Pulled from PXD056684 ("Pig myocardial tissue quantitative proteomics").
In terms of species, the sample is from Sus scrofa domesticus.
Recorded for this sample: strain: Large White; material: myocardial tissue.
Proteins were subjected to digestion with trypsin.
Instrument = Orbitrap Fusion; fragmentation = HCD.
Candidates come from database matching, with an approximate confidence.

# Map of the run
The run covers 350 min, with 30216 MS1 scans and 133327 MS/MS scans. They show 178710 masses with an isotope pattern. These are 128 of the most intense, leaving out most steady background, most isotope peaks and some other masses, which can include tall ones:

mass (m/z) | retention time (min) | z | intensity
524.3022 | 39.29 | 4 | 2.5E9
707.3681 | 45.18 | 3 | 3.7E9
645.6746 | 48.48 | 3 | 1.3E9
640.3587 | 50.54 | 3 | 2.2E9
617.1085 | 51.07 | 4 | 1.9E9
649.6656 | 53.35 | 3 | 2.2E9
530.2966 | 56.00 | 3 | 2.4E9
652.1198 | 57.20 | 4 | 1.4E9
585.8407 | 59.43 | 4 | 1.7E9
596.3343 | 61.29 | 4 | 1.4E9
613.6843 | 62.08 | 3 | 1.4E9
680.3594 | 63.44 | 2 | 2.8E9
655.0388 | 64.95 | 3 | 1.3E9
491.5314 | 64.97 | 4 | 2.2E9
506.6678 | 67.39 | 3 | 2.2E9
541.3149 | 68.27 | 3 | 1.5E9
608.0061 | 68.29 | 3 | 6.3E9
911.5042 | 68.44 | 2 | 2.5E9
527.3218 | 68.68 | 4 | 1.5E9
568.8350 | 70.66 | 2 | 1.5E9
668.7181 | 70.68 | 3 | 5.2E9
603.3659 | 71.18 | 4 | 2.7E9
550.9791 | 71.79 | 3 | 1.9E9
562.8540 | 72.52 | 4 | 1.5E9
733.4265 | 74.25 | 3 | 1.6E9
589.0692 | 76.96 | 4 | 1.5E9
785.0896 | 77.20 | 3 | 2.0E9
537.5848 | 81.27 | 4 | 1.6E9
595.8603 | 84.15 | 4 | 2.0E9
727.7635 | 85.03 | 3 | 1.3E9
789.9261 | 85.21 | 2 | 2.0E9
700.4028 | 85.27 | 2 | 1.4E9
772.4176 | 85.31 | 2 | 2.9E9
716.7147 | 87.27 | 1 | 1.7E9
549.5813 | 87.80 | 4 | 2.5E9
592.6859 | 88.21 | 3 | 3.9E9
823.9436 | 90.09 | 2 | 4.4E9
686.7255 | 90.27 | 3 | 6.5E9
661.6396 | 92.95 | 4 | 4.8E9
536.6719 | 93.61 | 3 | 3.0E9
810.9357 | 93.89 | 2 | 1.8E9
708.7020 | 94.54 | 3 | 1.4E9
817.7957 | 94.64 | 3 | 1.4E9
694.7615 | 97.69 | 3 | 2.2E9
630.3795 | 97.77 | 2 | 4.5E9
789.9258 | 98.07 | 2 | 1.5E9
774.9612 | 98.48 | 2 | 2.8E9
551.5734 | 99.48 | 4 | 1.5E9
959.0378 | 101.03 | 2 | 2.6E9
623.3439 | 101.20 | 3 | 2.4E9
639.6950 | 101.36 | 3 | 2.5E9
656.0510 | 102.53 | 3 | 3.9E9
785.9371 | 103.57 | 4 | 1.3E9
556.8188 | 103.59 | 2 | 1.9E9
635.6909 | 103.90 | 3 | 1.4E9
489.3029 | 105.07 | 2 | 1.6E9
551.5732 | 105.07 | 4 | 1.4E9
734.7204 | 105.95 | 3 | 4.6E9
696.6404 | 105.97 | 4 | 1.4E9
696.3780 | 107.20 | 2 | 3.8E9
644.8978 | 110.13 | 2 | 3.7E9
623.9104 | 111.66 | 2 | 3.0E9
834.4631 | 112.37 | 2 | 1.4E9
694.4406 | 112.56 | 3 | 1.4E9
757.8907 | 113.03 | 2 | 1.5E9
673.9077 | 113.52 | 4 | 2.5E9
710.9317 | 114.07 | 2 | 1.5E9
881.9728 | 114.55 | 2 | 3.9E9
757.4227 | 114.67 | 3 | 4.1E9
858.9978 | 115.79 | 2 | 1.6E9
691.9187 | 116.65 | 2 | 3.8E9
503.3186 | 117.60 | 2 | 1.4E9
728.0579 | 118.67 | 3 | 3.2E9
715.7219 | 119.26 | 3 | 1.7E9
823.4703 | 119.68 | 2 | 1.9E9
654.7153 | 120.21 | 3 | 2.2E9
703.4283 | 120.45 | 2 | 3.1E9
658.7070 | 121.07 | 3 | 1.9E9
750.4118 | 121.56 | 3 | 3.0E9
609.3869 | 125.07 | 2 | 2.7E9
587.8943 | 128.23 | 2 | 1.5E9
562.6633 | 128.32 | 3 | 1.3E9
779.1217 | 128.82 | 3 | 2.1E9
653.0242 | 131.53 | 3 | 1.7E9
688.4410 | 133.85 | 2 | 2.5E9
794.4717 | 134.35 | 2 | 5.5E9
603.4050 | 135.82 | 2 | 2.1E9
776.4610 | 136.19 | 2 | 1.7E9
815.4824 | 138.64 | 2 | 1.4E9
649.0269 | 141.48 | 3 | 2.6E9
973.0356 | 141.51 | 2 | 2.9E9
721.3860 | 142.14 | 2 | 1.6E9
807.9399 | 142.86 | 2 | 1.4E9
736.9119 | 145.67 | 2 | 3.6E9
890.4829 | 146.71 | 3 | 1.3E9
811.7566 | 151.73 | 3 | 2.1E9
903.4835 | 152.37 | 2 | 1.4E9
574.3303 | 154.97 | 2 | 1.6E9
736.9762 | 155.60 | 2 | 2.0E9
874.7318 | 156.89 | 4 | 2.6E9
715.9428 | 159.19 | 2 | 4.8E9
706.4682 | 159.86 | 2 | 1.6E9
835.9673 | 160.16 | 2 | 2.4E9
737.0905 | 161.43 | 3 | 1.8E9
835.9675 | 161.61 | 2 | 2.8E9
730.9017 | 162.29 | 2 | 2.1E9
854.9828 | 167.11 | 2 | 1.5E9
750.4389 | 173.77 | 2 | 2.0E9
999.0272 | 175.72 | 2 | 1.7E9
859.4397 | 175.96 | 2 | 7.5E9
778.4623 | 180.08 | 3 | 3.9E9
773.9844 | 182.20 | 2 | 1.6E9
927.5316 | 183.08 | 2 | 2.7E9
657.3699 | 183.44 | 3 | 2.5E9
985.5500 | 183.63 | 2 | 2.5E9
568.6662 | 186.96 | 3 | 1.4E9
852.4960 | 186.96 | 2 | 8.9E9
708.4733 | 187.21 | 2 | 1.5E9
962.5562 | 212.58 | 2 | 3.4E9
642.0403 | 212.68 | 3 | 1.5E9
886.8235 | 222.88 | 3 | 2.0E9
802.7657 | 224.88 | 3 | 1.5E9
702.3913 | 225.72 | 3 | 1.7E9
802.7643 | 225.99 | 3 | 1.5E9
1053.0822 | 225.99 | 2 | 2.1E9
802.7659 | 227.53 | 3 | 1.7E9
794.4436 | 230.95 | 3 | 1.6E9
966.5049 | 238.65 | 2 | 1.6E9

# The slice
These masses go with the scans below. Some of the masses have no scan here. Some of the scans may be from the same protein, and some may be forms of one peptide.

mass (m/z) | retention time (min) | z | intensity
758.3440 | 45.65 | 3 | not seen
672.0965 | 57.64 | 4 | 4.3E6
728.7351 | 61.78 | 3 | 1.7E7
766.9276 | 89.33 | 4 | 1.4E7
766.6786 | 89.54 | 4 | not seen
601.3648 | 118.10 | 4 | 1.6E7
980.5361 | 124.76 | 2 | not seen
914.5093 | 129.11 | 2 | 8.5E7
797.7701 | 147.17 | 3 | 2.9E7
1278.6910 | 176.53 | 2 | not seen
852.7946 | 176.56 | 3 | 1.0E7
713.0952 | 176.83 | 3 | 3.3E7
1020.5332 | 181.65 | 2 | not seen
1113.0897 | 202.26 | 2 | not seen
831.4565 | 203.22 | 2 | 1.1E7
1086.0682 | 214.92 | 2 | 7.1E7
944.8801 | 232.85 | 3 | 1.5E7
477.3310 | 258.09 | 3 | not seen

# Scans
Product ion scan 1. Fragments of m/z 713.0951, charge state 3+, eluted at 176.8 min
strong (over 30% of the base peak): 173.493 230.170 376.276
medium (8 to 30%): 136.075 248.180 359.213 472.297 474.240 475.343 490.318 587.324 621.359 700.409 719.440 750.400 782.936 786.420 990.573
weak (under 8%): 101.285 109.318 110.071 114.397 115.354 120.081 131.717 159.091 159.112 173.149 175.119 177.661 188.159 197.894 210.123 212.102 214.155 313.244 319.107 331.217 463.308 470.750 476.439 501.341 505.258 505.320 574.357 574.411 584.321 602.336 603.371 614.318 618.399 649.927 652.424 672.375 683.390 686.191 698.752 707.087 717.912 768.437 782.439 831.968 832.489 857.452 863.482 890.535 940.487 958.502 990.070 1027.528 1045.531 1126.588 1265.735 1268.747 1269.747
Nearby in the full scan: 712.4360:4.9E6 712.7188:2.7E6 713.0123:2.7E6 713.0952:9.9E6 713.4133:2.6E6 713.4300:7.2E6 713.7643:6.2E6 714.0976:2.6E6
Peptide call: (+229.16)-EILDK(+229.16)FTEEVVK(+229.16)
Confidence: 99%
Peak assignments:
376.276  y1
475.343  y2
574.411  y3
832.489  y5
719.440  y8++
359.213  b1
472.297  b2
700.409  b4
717.912  b8++
782.439  b9++
831.968  b10++
768.437  y9-NH3++
331.217  a1
707.087  prec-H2O+++
120.081  Imm-F
230.170  whole tag
782.936  b9++ 13C

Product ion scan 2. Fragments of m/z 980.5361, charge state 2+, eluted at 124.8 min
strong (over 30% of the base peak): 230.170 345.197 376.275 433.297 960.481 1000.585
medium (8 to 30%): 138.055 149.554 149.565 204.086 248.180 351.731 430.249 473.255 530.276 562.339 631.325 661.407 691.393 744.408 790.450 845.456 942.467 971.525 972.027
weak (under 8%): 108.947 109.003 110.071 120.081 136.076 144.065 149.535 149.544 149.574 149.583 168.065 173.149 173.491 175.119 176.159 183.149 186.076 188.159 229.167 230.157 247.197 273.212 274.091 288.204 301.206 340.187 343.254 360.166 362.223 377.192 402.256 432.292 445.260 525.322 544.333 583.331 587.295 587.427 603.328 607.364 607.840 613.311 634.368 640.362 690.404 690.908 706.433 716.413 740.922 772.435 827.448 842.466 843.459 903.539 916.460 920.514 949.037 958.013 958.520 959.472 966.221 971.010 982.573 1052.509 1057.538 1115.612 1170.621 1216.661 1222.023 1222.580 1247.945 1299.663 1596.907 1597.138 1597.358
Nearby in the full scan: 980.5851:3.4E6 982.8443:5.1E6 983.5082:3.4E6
Peptide call: (+229.16)-DQGTLTDPLEVEGK(+229.16)
Confidence: 99%
Peak assignments:
376.275  y1
433.297  y2
562.339  y3
661.407  y4
790.450  y5
903.539  y6
1000.585  y7
1115.612  y8
1216.661  y9
345.197  b1
473.255  b2
530.276  b3
631.325  b4
744.408  b5
845.456  b6
960.481  b7
1057.538  b8
1170.621  b9
1299.663  b10
544.333  y3-H2O
772.435  y5-H2O
982.573  y7-H2O
613.311  b4-H2O
827.448  b6-H2O
942.467  b7-H2O
445.260  a2
603.328  a4
716.413  a5
971.525  prec-H2O++
972.027  prec-NH3++
340.187  PLE internal
230.170  whole tag

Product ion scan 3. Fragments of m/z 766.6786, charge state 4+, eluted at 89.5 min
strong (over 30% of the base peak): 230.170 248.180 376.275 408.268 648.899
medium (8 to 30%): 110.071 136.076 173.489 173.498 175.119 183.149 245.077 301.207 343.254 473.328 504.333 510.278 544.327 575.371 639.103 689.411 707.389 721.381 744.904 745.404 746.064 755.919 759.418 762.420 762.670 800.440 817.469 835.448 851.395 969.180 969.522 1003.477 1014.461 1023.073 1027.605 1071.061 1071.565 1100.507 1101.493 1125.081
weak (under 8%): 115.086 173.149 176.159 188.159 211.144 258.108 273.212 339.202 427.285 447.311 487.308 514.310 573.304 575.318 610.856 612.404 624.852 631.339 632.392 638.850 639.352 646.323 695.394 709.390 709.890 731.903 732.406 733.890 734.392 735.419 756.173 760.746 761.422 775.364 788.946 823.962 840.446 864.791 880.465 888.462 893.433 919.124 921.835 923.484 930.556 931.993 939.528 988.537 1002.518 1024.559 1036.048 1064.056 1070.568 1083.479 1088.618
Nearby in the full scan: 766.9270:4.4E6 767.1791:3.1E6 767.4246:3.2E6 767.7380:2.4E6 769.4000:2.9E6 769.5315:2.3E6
Peptide call: (+229.16)-AMSTTAARPTSLAISSSLASDSVRPK(+229.16)
Confidence: 90%
Peak assignments:
376.275  y1
473.328  y2
408.268  y5++
930.556  y6
1088.618  y8
731.903  y12++
823.962  y14++
1023.073  y18++
921.835  y25+++
301.207  b1
721.381  b5
510.278  b8++
709.390  b12++
744.904  b13++
931.993  b17++
988.537  b18++
1125.081  b21++
612.404  y3-NH3
1002.518  b8-NH3
923.484  b17-NH3++
273.212  a1
762.420  prec-NH3++++
230.170  whole tag
709.890  b12++ 13C
732.406  y12++ 13C
745.404  b13++ 13C
762.670  prec-NH3++++ 13C
Probable co-eluting peptide: (+229.16)-ATEDELDK(+229.16)YSEALK(+229.16)/3 at m/z 767.09, with b4 646.323, b5 775.364, y6 939.528, b7 1003.477

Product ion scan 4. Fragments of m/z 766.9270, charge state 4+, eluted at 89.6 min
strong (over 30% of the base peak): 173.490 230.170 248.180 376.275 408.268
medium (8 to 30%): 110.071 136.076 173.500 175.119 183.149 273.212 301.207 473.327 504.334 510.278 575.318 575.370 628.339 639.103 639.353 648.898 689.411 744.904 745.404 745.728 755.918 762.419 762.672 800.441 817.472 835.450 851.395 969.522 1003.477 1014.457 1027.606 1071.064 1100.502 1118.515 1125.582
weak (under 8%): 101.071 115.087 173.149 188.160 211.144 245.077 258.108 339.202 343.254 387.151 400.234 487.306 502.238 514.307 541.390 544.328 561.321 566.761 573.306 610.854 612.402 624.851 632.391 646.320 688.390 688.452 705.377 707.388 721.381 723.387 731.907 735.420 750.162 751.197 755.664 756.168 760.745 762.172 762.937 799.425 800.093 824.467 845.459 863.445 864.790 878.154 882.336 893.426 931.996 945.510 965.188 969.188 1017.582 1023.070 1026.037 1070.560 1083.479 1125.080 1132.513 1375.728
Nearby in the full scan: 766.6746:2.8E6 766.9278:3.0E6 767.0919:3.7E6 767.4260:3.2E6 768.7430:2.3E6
Peptide call: (+229.16)-AMSTTAARPTSLAISSSLASDSVRPK(+229.16) via the M+1 peak
Confidence: 99%
Peak assignments:
376.275  y1
473.327  y2
408.268  y5++
1017.582  y7
688.390  y11++
731.907  y12++
1023.070  y18++
878.154  y24+++
301.207  b1
721.381  b5
863.445  b7
510.278  b8++
744.904  b13++
931.996  b17++
1125.080  b21++
612.402  y3-NH3
723.387  y12-NH3++
273.212  a1
835.450  a7
762.172  prec-H2O++++
762.419  prec-NH3++++
230.170  whole tag
745.404  b13++ 13C
762.672  prec-NH3++++ 13C
1125.582  b21++ 13C

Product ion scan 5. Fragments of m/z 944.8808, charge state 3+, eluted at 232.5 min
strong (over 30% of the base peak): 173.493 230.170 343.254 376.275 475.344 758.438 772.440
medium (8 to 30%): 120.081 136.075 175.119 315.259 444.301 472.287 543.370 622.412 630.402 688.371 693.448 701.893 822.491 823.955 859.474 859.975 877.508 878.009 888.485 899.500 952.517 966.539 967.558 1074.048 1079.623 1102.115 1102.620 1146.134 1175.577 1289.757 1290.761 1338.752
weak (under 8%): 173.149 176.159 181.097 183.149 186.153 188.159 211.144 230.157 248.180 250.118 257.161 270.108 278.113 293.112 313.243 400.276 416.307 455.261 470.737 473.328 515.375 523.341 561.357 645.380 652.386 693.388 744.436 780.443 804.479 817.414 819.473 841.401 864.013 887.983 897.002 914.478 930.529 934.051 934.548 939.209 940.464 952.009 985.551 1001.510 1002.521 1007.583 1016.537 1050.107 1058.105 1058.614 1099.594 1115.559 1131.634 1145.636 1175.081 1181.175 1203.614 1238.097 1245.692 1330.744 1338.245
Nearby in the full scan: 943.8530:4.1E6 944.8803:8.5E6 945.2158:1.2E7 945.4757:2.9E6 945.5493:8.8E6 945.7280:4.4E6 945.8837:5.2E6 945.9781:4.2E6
Peptide call: (+229.16)-LTVSPGDSEAK(+229.16)PLIFTFVPTVR
Confidence: 99%
Peak assignments:
175.119  y1
472.287  y4
819.473  y7
966.539  y8
1079.623  y9
1289.757  y11
645.380  y11++
1102.115  y18++
1145.636  y19++
1245.692  y21++
343.254  b1
444.301  b2
543.370  b3
630.402  b4
899.500  b7
772.440  b11++
877.508  b13++
934.051  b14++
1007.583  b15++
1058.105  b16++
1131.634  b17++
1181.175  b18++
257.161  y2-NH3
455.261  y4-NH3
315.259  a1
416.307  a2
515.375  a3
939.209  prec-NH3+++
270.108  PGD internal
120.081  Imm-F
230.170  whole tag
878.009  b13++ 13C
934.548  b14++ 13C
1058.614  b16++ 13C
1102.620  y18++ 13C
1146.134  y19++ 13C
1290.761  y11 13C

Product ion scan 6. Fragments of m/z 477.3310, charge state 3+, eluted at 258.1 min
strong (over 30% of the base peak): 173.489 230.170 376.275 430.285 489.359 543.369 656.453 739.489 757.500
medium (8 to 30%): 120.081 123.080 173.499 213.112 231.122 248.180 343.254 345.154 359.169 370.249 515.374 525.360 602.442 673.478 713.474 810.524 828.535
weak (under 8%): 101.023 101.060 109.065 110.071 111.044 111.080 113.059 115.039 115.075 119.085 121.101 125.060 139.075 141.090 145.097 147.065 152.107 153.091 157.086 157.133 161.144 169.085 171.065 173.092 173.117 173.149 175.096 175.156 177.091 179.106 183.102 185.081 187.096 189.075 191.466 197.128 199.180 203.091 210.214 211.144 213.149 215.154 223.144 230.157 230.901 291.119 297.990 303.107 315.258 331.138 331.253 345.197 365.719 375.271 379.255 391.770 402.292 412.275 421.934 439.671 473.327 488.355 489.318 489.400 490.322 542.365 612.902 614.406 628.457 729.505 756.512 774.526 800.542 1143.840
Peptide call: (+229.16)-LSLLTAILK(+229.16)
Confidence: 99%
Peak assignments:
376.275  y1
489.359  y2
602.442  y3
673.478  y4
774.526  y5
343.254  b1
430.285  b2
543.369  b3
656.453  b4
757.500  b5
828.535  b6
756.512  y5-H2O
379.255  y5-NH3++
412.275  b2-H2O
525.360  b3-H2O
739.489  b5-H2O
810.524  b6-H2O
315.258  a1
402.292  a2
515.374  a3
628.457  a4
729.505  a5
800.542  a6
145.097  TA-CO internal
173.092  TA internal
230.170  whole tag

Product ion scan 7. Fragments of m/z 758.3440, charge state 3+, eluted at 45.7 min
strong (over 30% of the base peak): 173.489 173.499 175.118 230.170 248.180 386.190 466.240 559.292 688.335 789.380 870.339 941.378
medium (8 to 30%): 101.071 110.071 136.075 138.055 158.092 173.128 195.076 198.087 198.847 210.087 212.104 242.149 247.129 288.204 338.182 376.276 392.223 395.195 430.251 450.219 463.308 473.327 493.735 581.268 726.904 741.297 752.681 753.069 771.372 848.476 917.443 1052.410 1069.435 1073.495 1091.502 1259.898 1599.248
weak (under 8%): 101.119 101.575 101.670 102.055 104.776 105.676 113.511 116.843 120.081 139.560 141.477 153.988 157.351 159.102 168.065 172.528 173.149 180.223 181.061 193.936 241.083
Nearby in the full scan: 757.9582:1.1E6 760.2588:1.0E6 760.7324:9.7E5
Peptide call: (+229.16)-EAEETQSSLQAEC(+57.02)DQYR
Confidence: 99%
Peak assignments:
175.118  y1
338.182  y2
466.240  y3
581.268  y4
741.297  y5
870.339  y6
941.378  y7
1069.435  y8
430.251  b2
559.292  b3
688.335  b4
789.380  b5
917.443  b6
1091.502  b8
158.092  y1-NH3
1052.410  y8-NH3
771.372  b5-H2O
1073.495  b8-H2O
242.149  LQ internal
101.071  Imm-Q
102.055  Imm-E
136.075  Imm-Y
230.170  whole tag

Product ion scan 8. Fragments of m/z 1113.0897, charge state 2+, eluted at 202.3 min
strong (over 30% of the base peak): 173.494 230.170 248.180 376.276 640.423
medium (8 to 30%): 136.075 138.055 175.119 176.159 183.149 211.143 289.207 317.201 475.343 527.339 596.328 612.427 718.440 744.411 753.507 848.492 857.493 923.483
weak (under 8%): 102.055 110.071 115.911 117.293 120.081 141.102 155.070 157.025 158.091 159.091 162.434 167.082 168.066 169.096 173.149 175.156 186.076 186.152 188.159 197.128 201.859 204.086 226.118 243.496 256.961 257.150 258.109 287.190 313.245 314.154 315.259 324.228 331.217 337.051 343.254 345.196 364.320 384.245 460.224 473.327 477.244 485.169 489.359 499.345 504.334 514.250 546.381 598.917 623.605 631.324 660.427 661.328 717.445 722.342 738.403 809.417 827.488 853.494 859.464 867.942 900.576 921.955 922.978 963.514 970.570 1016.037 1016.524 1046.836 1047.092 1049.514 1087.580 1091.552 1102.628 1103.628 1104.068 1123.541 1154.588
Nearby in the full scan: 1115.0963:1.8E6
Peptide call: (+229.16)-SPLIIFSDC(+57.02)DMGNAVK(+229.16)
Confidence: 99%
Peak assignments:
376.276  y1
475.343  y2
546.381  y3
660.427  y4
717.445  y5
848.492  y6
963.514  y7
1123.541  y8
317.201  b1
527.339  b3
640.423  b4
753.507  b5
900.576  b6
1102.628  b8
289.207  a1
499.345  a3
612.427  a4
324.228  PLI internal
120.081  Imm-F
230.170  whole tag
1103.628  b8 13C

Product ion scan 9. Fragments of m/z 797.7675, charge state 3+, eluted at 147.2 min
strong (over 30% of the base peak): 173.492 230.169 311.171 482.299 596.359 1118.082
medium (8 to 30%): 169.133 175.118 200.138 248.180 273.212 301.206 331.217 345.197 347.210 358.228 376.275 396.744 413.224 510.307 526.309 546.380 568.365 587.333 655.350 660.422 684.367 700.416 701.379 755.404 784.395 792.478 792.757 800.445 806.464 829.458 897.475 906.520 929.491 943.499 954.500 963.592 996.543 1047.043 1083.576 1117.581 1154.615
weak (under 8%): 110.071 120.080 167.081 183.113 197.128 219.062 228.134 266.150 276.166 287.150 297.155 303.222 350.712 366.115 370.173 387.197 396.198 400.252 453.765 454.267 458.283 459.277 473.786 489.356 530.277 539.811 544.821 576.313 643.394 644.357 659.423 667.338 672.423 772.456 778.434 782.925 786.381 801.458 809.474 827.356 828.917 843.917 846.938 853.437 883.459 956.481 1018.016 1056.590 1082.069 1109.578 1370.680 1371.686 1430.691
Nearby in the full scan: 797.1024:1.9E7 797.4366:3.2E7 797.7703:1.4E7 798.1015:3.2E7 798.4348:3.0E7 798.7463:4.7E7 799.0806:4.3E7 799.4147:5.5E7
Peptide call: (+229.16)-TPPAPVNLSEASVLEEIHTR via the M+2 peak
Confidence: 99%
Peak assignments:
175.118  y1
276.166  y2
413.224  y3
526.309  y4
655.350  y5
784.395  y6
897.475  y7
996.543  y8
1083.576  y9
1154.615  y10
1370.680  y12
331.217  b1
596.359  b4
792.478  b6
906.520  b7
396.198  y3-NH3
303.222  a1
568.365  a4
266.150  PPA internal
311.171  PVN internal
576.313  PPAPVN internal
110.071  Imm-H
230.169  whole tag
1371.686  y12 13C

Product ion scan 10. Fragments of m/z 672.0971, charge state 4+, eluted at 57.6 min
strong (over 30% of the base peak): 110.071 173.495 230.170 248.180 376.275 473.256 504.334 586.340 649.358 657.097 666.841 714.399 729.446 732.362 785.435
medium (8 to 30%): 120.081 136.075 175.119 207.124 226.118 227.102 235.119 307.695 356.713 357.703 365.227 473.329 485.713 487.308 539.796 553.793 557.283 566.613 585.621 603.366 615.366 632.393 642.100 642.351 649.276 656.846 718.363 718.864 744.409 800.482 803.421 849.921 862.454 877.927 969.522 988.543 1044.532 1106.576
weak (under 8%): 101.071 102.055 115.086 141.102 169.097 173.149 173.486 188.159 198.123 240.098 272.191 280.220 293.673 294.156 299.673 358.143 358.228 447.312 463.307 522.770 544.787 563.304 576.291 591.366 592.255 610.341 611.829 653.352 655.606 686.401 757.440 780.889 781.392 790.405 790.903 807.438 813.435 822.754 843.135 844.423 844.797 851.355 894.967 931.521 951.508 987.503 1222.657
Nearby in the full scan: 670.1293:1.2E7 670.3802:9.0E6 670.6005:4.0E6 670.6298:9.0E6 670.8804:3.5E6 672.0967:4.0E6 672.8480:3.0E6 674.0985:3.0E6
Peptide call: (+229.16)-GADLQAPSHPEMPHGMAPQQK(+229.16)
Confidence: 99%
Peak assignments:
376.275  y1
504.334  y2
632.393  y3
729.446  y4
365.227  y4++
800.482  y5
931.521  y6
988.543  y7
563.304  y8++
1222.657  y9
611.829  y9++
790.405  y12++
358.228  b2
473.256  b3
586.340  b4
714.399  b5
785.435  b6
969.522  b8
1106.576  b9
553.793  b9++
666.841  b11++
732.362  b12++
780.889  b13++
566.613  b14+++
877.927  b15++
585.621  b15+++
487.308  y2-NH3
615.366  y3-NH3
356.713  y4-NH3++
781.392  y12-H2O++
849.921  y13-H2O++
951.508  b8-H2O
544.787  b9-H2O++
686.401  a5
757.440  a6
141.102  AP-CO internal
169.097  AP internal
198.123  PQ-CO internal
207.124  HP-CO internal
226.118  PQ internal
227.102  PE internal
235.119  HP internal
358.143  PEM internal
592.255  PEMPH internal
649.276  PEMPHG internal
101.071  Imm-Q
102.055  Imm-E
110.071  Imm-H
230.170  whole tag
790.903  y12++ 13C

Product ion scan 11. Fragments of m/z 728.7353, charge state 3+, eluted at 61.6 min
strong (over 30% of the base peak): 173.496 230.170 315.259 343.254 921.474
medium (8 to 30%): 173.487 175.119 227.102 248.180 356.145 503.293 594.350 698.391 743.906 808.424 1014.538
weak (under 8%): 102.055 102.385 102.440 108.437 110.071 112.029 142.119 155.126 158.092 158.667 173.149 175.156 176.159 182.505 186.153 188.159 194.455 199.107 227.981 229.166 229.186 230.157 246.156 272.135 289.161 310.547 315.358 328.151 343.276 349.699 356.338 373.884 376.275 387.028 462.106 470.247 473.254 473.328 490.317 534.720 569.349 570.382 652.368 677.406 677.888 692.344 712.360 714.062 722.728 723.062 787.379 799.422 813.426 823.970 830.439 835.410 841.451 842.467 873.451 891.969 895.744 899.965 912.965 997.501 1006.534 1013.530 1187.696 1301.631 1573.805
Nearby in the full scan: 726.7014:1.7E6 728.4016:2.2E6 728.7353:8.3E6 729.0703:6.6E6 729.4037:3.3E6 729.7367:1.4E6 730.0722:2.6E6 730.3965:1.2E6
Peptide call: (+229.16)-IPEEPSDK(+229.16)TPETINR
Confidence: 99%
Peak assignments:
175.119  y1
289.161  y2
503.293  y4
830.439  y7
1187.696  y8
594.350  y8++
743.906  y11++
808.424  y12++
921.474  y14++
343.254  b1
569.349  b3
698.391  b4
997.501  b7
677.888  b8++
841.451  b11++
158.092  y1-NH3
272.135  y2-NH3
712.360  y6-NH3
799.422  y12-H2O++
912.965  y14-NH3++
315.259  a1
722.728  prec-H2O+++
723.062  prec-NH3+++
199.107  TP internal
227.102  PE internal
328.151  TPE internal
356.145  PEE internal
102.055  Imm-E
230.170  whole tag

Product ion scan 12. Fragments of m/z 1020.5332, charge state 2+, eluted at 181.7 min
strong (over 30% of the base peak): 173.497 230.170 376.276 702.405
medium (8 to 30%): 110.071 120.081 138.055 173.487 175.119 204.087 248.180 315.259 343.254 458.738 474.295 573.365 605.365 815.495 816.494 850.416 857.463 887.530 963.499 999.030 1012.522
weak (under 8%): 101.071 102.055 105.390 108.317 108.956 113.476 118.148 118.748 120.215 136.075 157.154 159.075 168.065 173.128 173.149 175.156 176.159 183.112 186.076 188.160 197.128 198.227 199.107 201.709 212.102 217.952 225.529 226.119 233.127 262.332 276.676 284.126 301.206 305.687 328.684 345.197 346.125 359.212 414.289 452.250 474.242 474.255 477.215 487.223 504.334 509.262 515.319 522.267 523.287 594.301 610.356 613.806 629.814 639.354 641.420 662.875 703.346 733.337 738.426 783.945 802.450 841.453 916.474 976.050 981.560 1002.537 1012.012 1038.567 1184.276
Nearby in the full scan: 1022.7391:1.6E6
Peptide call: none found

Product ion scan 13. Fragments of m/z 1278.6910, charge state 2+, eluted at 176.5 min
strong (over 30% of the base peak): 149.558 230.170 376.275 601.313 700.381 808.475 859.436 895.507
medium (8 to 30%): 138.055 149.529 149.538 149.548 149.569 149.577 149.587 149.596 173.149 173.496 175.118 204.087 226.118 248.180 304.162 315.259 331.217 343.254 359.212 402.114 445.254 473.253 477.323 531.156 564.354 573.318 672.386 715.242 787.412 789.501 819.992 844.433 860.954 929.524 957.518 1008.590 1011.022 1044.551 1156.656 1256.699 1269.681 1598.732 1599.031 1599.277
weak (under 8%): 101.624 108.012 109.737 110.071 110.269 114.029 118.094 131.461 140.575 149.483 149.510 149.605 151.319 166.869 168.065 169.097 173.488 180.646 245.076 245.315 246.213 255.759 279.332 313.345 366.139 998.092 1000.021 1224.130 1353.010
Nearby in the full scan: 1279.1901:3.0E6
Peptide call: (+229.16)-ENQVSGLSQQTFLSPFSTK(+229.16)
Confidence: 99%
Peak assignments:
376.275  y1
477.323  y2
564.354  y3
808.475  y5
895.507  y6
1008.590  y7
1256.699  y9
359.212  b1
473.253  b2
601.313  b3
700.381  b4
787.412  b5
844.433  b6
957.518  b7
1044.551  b8
331.217  a1
573.318  a3
672.386  a4
929.524  a7
1269.681  prec-H2O++
230.170  whole tag

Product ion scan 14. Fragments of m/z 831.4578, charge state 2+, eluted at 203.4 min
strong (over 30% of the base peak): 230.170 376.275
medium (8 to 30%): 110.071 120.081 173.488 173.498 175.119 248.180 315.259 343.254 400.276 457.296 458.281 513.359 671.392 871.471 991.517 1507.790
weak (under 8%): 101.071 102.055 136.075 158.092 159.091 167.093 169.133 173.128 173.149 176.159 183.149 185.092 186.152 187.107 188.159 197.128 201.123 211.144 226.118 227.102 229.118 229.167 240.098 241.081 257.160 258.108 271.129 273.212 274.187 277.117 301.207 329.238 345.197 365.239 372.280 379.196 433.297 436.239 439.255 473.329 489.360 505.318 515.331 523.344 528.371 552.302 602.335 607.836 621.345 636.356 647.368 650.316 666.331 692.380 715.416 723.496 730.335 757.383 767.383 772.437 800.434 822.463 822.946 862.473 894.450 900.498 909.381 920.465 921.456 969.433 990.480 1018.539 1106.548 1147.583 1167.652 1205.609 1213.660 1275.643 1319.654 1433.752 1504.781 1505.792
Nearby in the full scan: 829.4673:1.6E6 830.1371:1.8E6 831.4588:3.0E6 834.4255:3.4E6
Peptide call: (+229.16)-LNVDEAFEQLVR
Confidence: 99%
Peak assignments:
175.119  y1
274.187  y2
515.331  y4
862.473  y7
991.517  y8
1106.548  y9
1205.609  y10
1319.654  y11
343.254  b1
457.296  b2
671.392  b4
800.434  b5
871.471  b6
1018.539  b7
1147.583  b8
1275.643  b9
158.092  y1-NH3
257.160  y2-NH3
315.259  a1
528.371  a3
772.437  a5
822.946  prec-NH3++
101.071  Imm-Q
102.055  Imm-E
120.081  Imm-F
230.170  whole tag

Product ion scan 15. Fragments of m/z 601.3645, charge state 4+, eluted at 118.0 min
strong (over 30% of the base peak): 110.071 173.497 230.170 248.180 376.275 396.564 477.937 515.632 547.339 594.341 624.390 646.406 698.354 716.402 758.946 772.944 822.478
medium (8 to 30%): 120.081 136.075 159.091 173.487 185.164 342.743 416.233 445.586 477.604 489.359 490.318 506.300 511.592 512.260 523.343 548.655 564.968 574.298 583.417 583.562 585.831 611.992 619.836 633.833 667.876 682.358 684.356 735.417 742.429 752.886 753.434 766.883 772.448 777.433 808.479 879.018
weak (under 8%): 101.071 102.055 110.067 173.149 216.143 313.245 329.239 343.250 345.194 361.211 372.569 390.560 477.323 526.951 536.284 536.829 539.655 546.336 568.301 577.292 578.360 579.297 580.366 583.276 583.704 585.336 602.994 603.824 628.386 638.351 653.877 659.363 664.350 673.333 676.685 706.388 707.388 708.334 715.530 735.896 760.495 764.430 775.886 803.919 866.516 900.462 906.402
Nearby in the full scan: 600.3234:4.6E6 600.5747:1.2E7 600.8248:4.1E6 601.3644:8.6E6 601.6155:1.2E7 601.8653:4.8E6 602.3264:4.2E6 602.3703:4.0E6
Peptide call: (+229.16)-VK(+229.16)DRDDFPIVLVGNK(+229.16)
Confidence: 99%
Peak assignments:
376.275  y1
490.318  y2
547.339  y3
646.406  y4
329.239  b1
536.829  b5++
594.341  b6++
396.564  b6+++
667.876  b7++
445.586  b7+++
716.402  b8++
477.937  b8+++
772.944  b9++
515.632  b9+++
822.478  b10++
548.655  b10+++
879.018  b11++
585.336  b6-H2O++
585.831  b6-NH3++
659.363  b7-NH3++
764.430  b9-NH3++
120.081  Imm-F
230.170  whole tag

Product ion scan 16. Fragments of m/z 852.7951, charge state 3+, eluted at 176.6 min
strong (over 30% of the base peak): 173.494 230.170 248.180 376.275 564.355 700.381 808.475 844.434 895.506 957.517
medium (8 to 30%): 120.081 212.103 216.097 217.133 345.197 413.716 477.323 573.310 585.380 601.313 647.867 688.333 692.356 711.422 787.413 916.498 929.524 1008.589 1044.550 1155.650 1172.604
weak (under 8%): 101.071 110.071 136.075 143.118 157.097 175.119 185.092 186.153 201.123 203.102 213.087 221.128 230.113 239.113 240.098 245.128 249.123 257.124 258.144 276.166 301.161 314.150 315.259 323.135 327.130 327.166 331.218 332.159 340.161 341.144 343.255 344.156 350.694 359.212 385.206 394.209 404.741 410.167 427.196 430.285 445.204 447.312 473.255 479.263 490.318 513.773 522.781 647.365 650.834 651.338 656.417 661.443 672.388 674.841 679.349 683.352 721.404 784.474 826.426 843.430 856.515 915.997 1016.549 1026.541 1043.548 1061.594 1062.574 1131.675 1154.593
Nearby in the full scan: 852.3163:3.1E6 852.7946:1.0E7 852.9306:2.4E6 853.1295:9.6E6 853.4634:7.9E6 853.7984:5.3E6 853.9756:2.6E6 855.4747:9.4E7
Same neutral mass as scan 13, in a different charge state and at about the same time. Shared peaks include that scan's b7, b8, y1, y2, y3, y5, y6 and y7.
Peptide call: (+229.16)-ENQVSGLSQQTFLSPFSTK(+229.16)
Confidence: 99%
Peak assignments:
376.275  y1
477.323  y2
564.355  y3
711.422  y4
808.475  y5
404.741  y5++
895.506  y6
1008.589  y7
1155.650  y8
359.212  b1
473.255  b2
601.313  b3
700.381  b4
787.413  b5
844.434  b6
957.517  b7
1044.550  b8
1172.604  b9
683.352  b4-NH3
826.426  b6-H2O
1026.541  b8-H2O
1154.593  b9-H2O
331.218  a1
672.388  a4
929.524  a7
1016.549  a8
157.097  SP-CO internal
185.092  SP internal
201.123  LS internal
212.103  QT-H2O internal
216.097  SQ internal
217.133  PF-CO internal
221.128  TF-CO internal
230.113  QT internal
245.128  PF internal
249.123  TF internal
257.124  QQ internal
258.144  SGL internal
314.150  SPF-H2O internal
332.159  SPF internal
344.156  SQQ internal
445.204  SQQT internal
101.071  Imm-Q
120.081  Imm-F
230.170  whole tag
Probable co-eluting peptide: (+229.16)-DIDDLELTLAK(+229.16)/2 at m/z 852.49, with y2 447.312, b3 573.310, y4 661.443, b4 688.333, b7 1043.548, y8 1131.675

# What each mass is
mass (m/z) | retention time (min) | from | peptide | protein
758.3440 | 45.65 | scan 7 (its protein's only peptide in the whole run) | (+229.16)-EAEETQSSLQAEC(+57.02)DQYR | RRBP1 (rests on one peptide)
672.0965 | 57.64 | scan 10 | (+229.16)-GADLQAPSHPEMPHGMAPQQK(+229.16) | MLIP
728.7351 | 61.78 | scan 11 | (+229.16)-IPEEPSDK(+229.16)TPETINR | MLIP
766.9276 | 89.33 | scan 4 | (+229.16)-AMSTTAARPTSLAISSSLASDSVRPK(+229.16) via the M+1 peak | MLIP
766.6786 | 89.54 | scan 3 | (+229.16)-AMSTTAARPTSLAISSSLASDSVRPK(+229.16) | MLIP
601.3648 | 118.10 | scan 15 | (+229.16)-VK(+229.16)DRDDFPIVLVGNK(+229.16) | RRAS
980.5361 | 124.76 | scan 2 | (+229.16)-DQGTLTDPLEVEGK(+229.16) | MLIP
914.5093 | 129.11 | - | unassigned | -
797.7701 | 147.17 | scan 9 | (+229.16)-TPPAPVNLSEASVLEEIHTR via the M+2 peak | MLIP
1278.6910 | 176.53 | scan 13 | (+229.16)-ENQVSGLSQQTFLSPFSTK(+229.16) | MLIP
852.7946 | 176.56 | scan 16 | (+229.16)-ENQVSGLSQQTFLSPFSTK(+229.16) | MLIP
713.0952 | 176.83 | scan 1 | (+229.16)-EILDK(+229.16)FTEEVVK(+229.16) | ALDH9A1
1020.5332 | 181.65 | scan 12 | unassigned | -
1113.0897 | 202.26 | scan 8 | (+229.16)-SPLIIFSDC(+57.02)DMGNAVK(+229.16) | ALDH9A1
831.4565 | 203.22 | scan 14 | (+229.16)-LNVDEAFEQLVR | RRAS
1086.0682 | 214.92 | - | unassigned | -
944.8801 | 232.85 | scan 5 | (+229.16)-LTVSPGDSEAK(+229.16)PLIFTFVPTVR | MLIP
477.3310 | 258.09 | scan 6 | (+229.16)-LSLLTAILK(+229.16) | MLIP

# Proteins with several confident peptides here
- Scans 1 and 8: 2 peptides of 4-trimethylaminobutyraldehyde dehydrogenase (ALDH9A1, Q29228). These scans cover residues 259-274 and 299-310 of its 494 residues.
- Scans 2, 3, 4, 5, 6, 9, 10, 11, 13 and 16: 8 peptides of Muscular LMNA interacting protein (MLIP, A0A8D1W9H4). These scans cover residues 20-41, 59-73, 91-104, 153-178, 181-201, 232-251, 403-411 and 469-487 of its 975 residues.
- Scans 14 and 15: 2 peptides of RAS related (RRAS, A0A8D0Q972). These scans cover residues 129-143 and 177-188 of its 218 residues.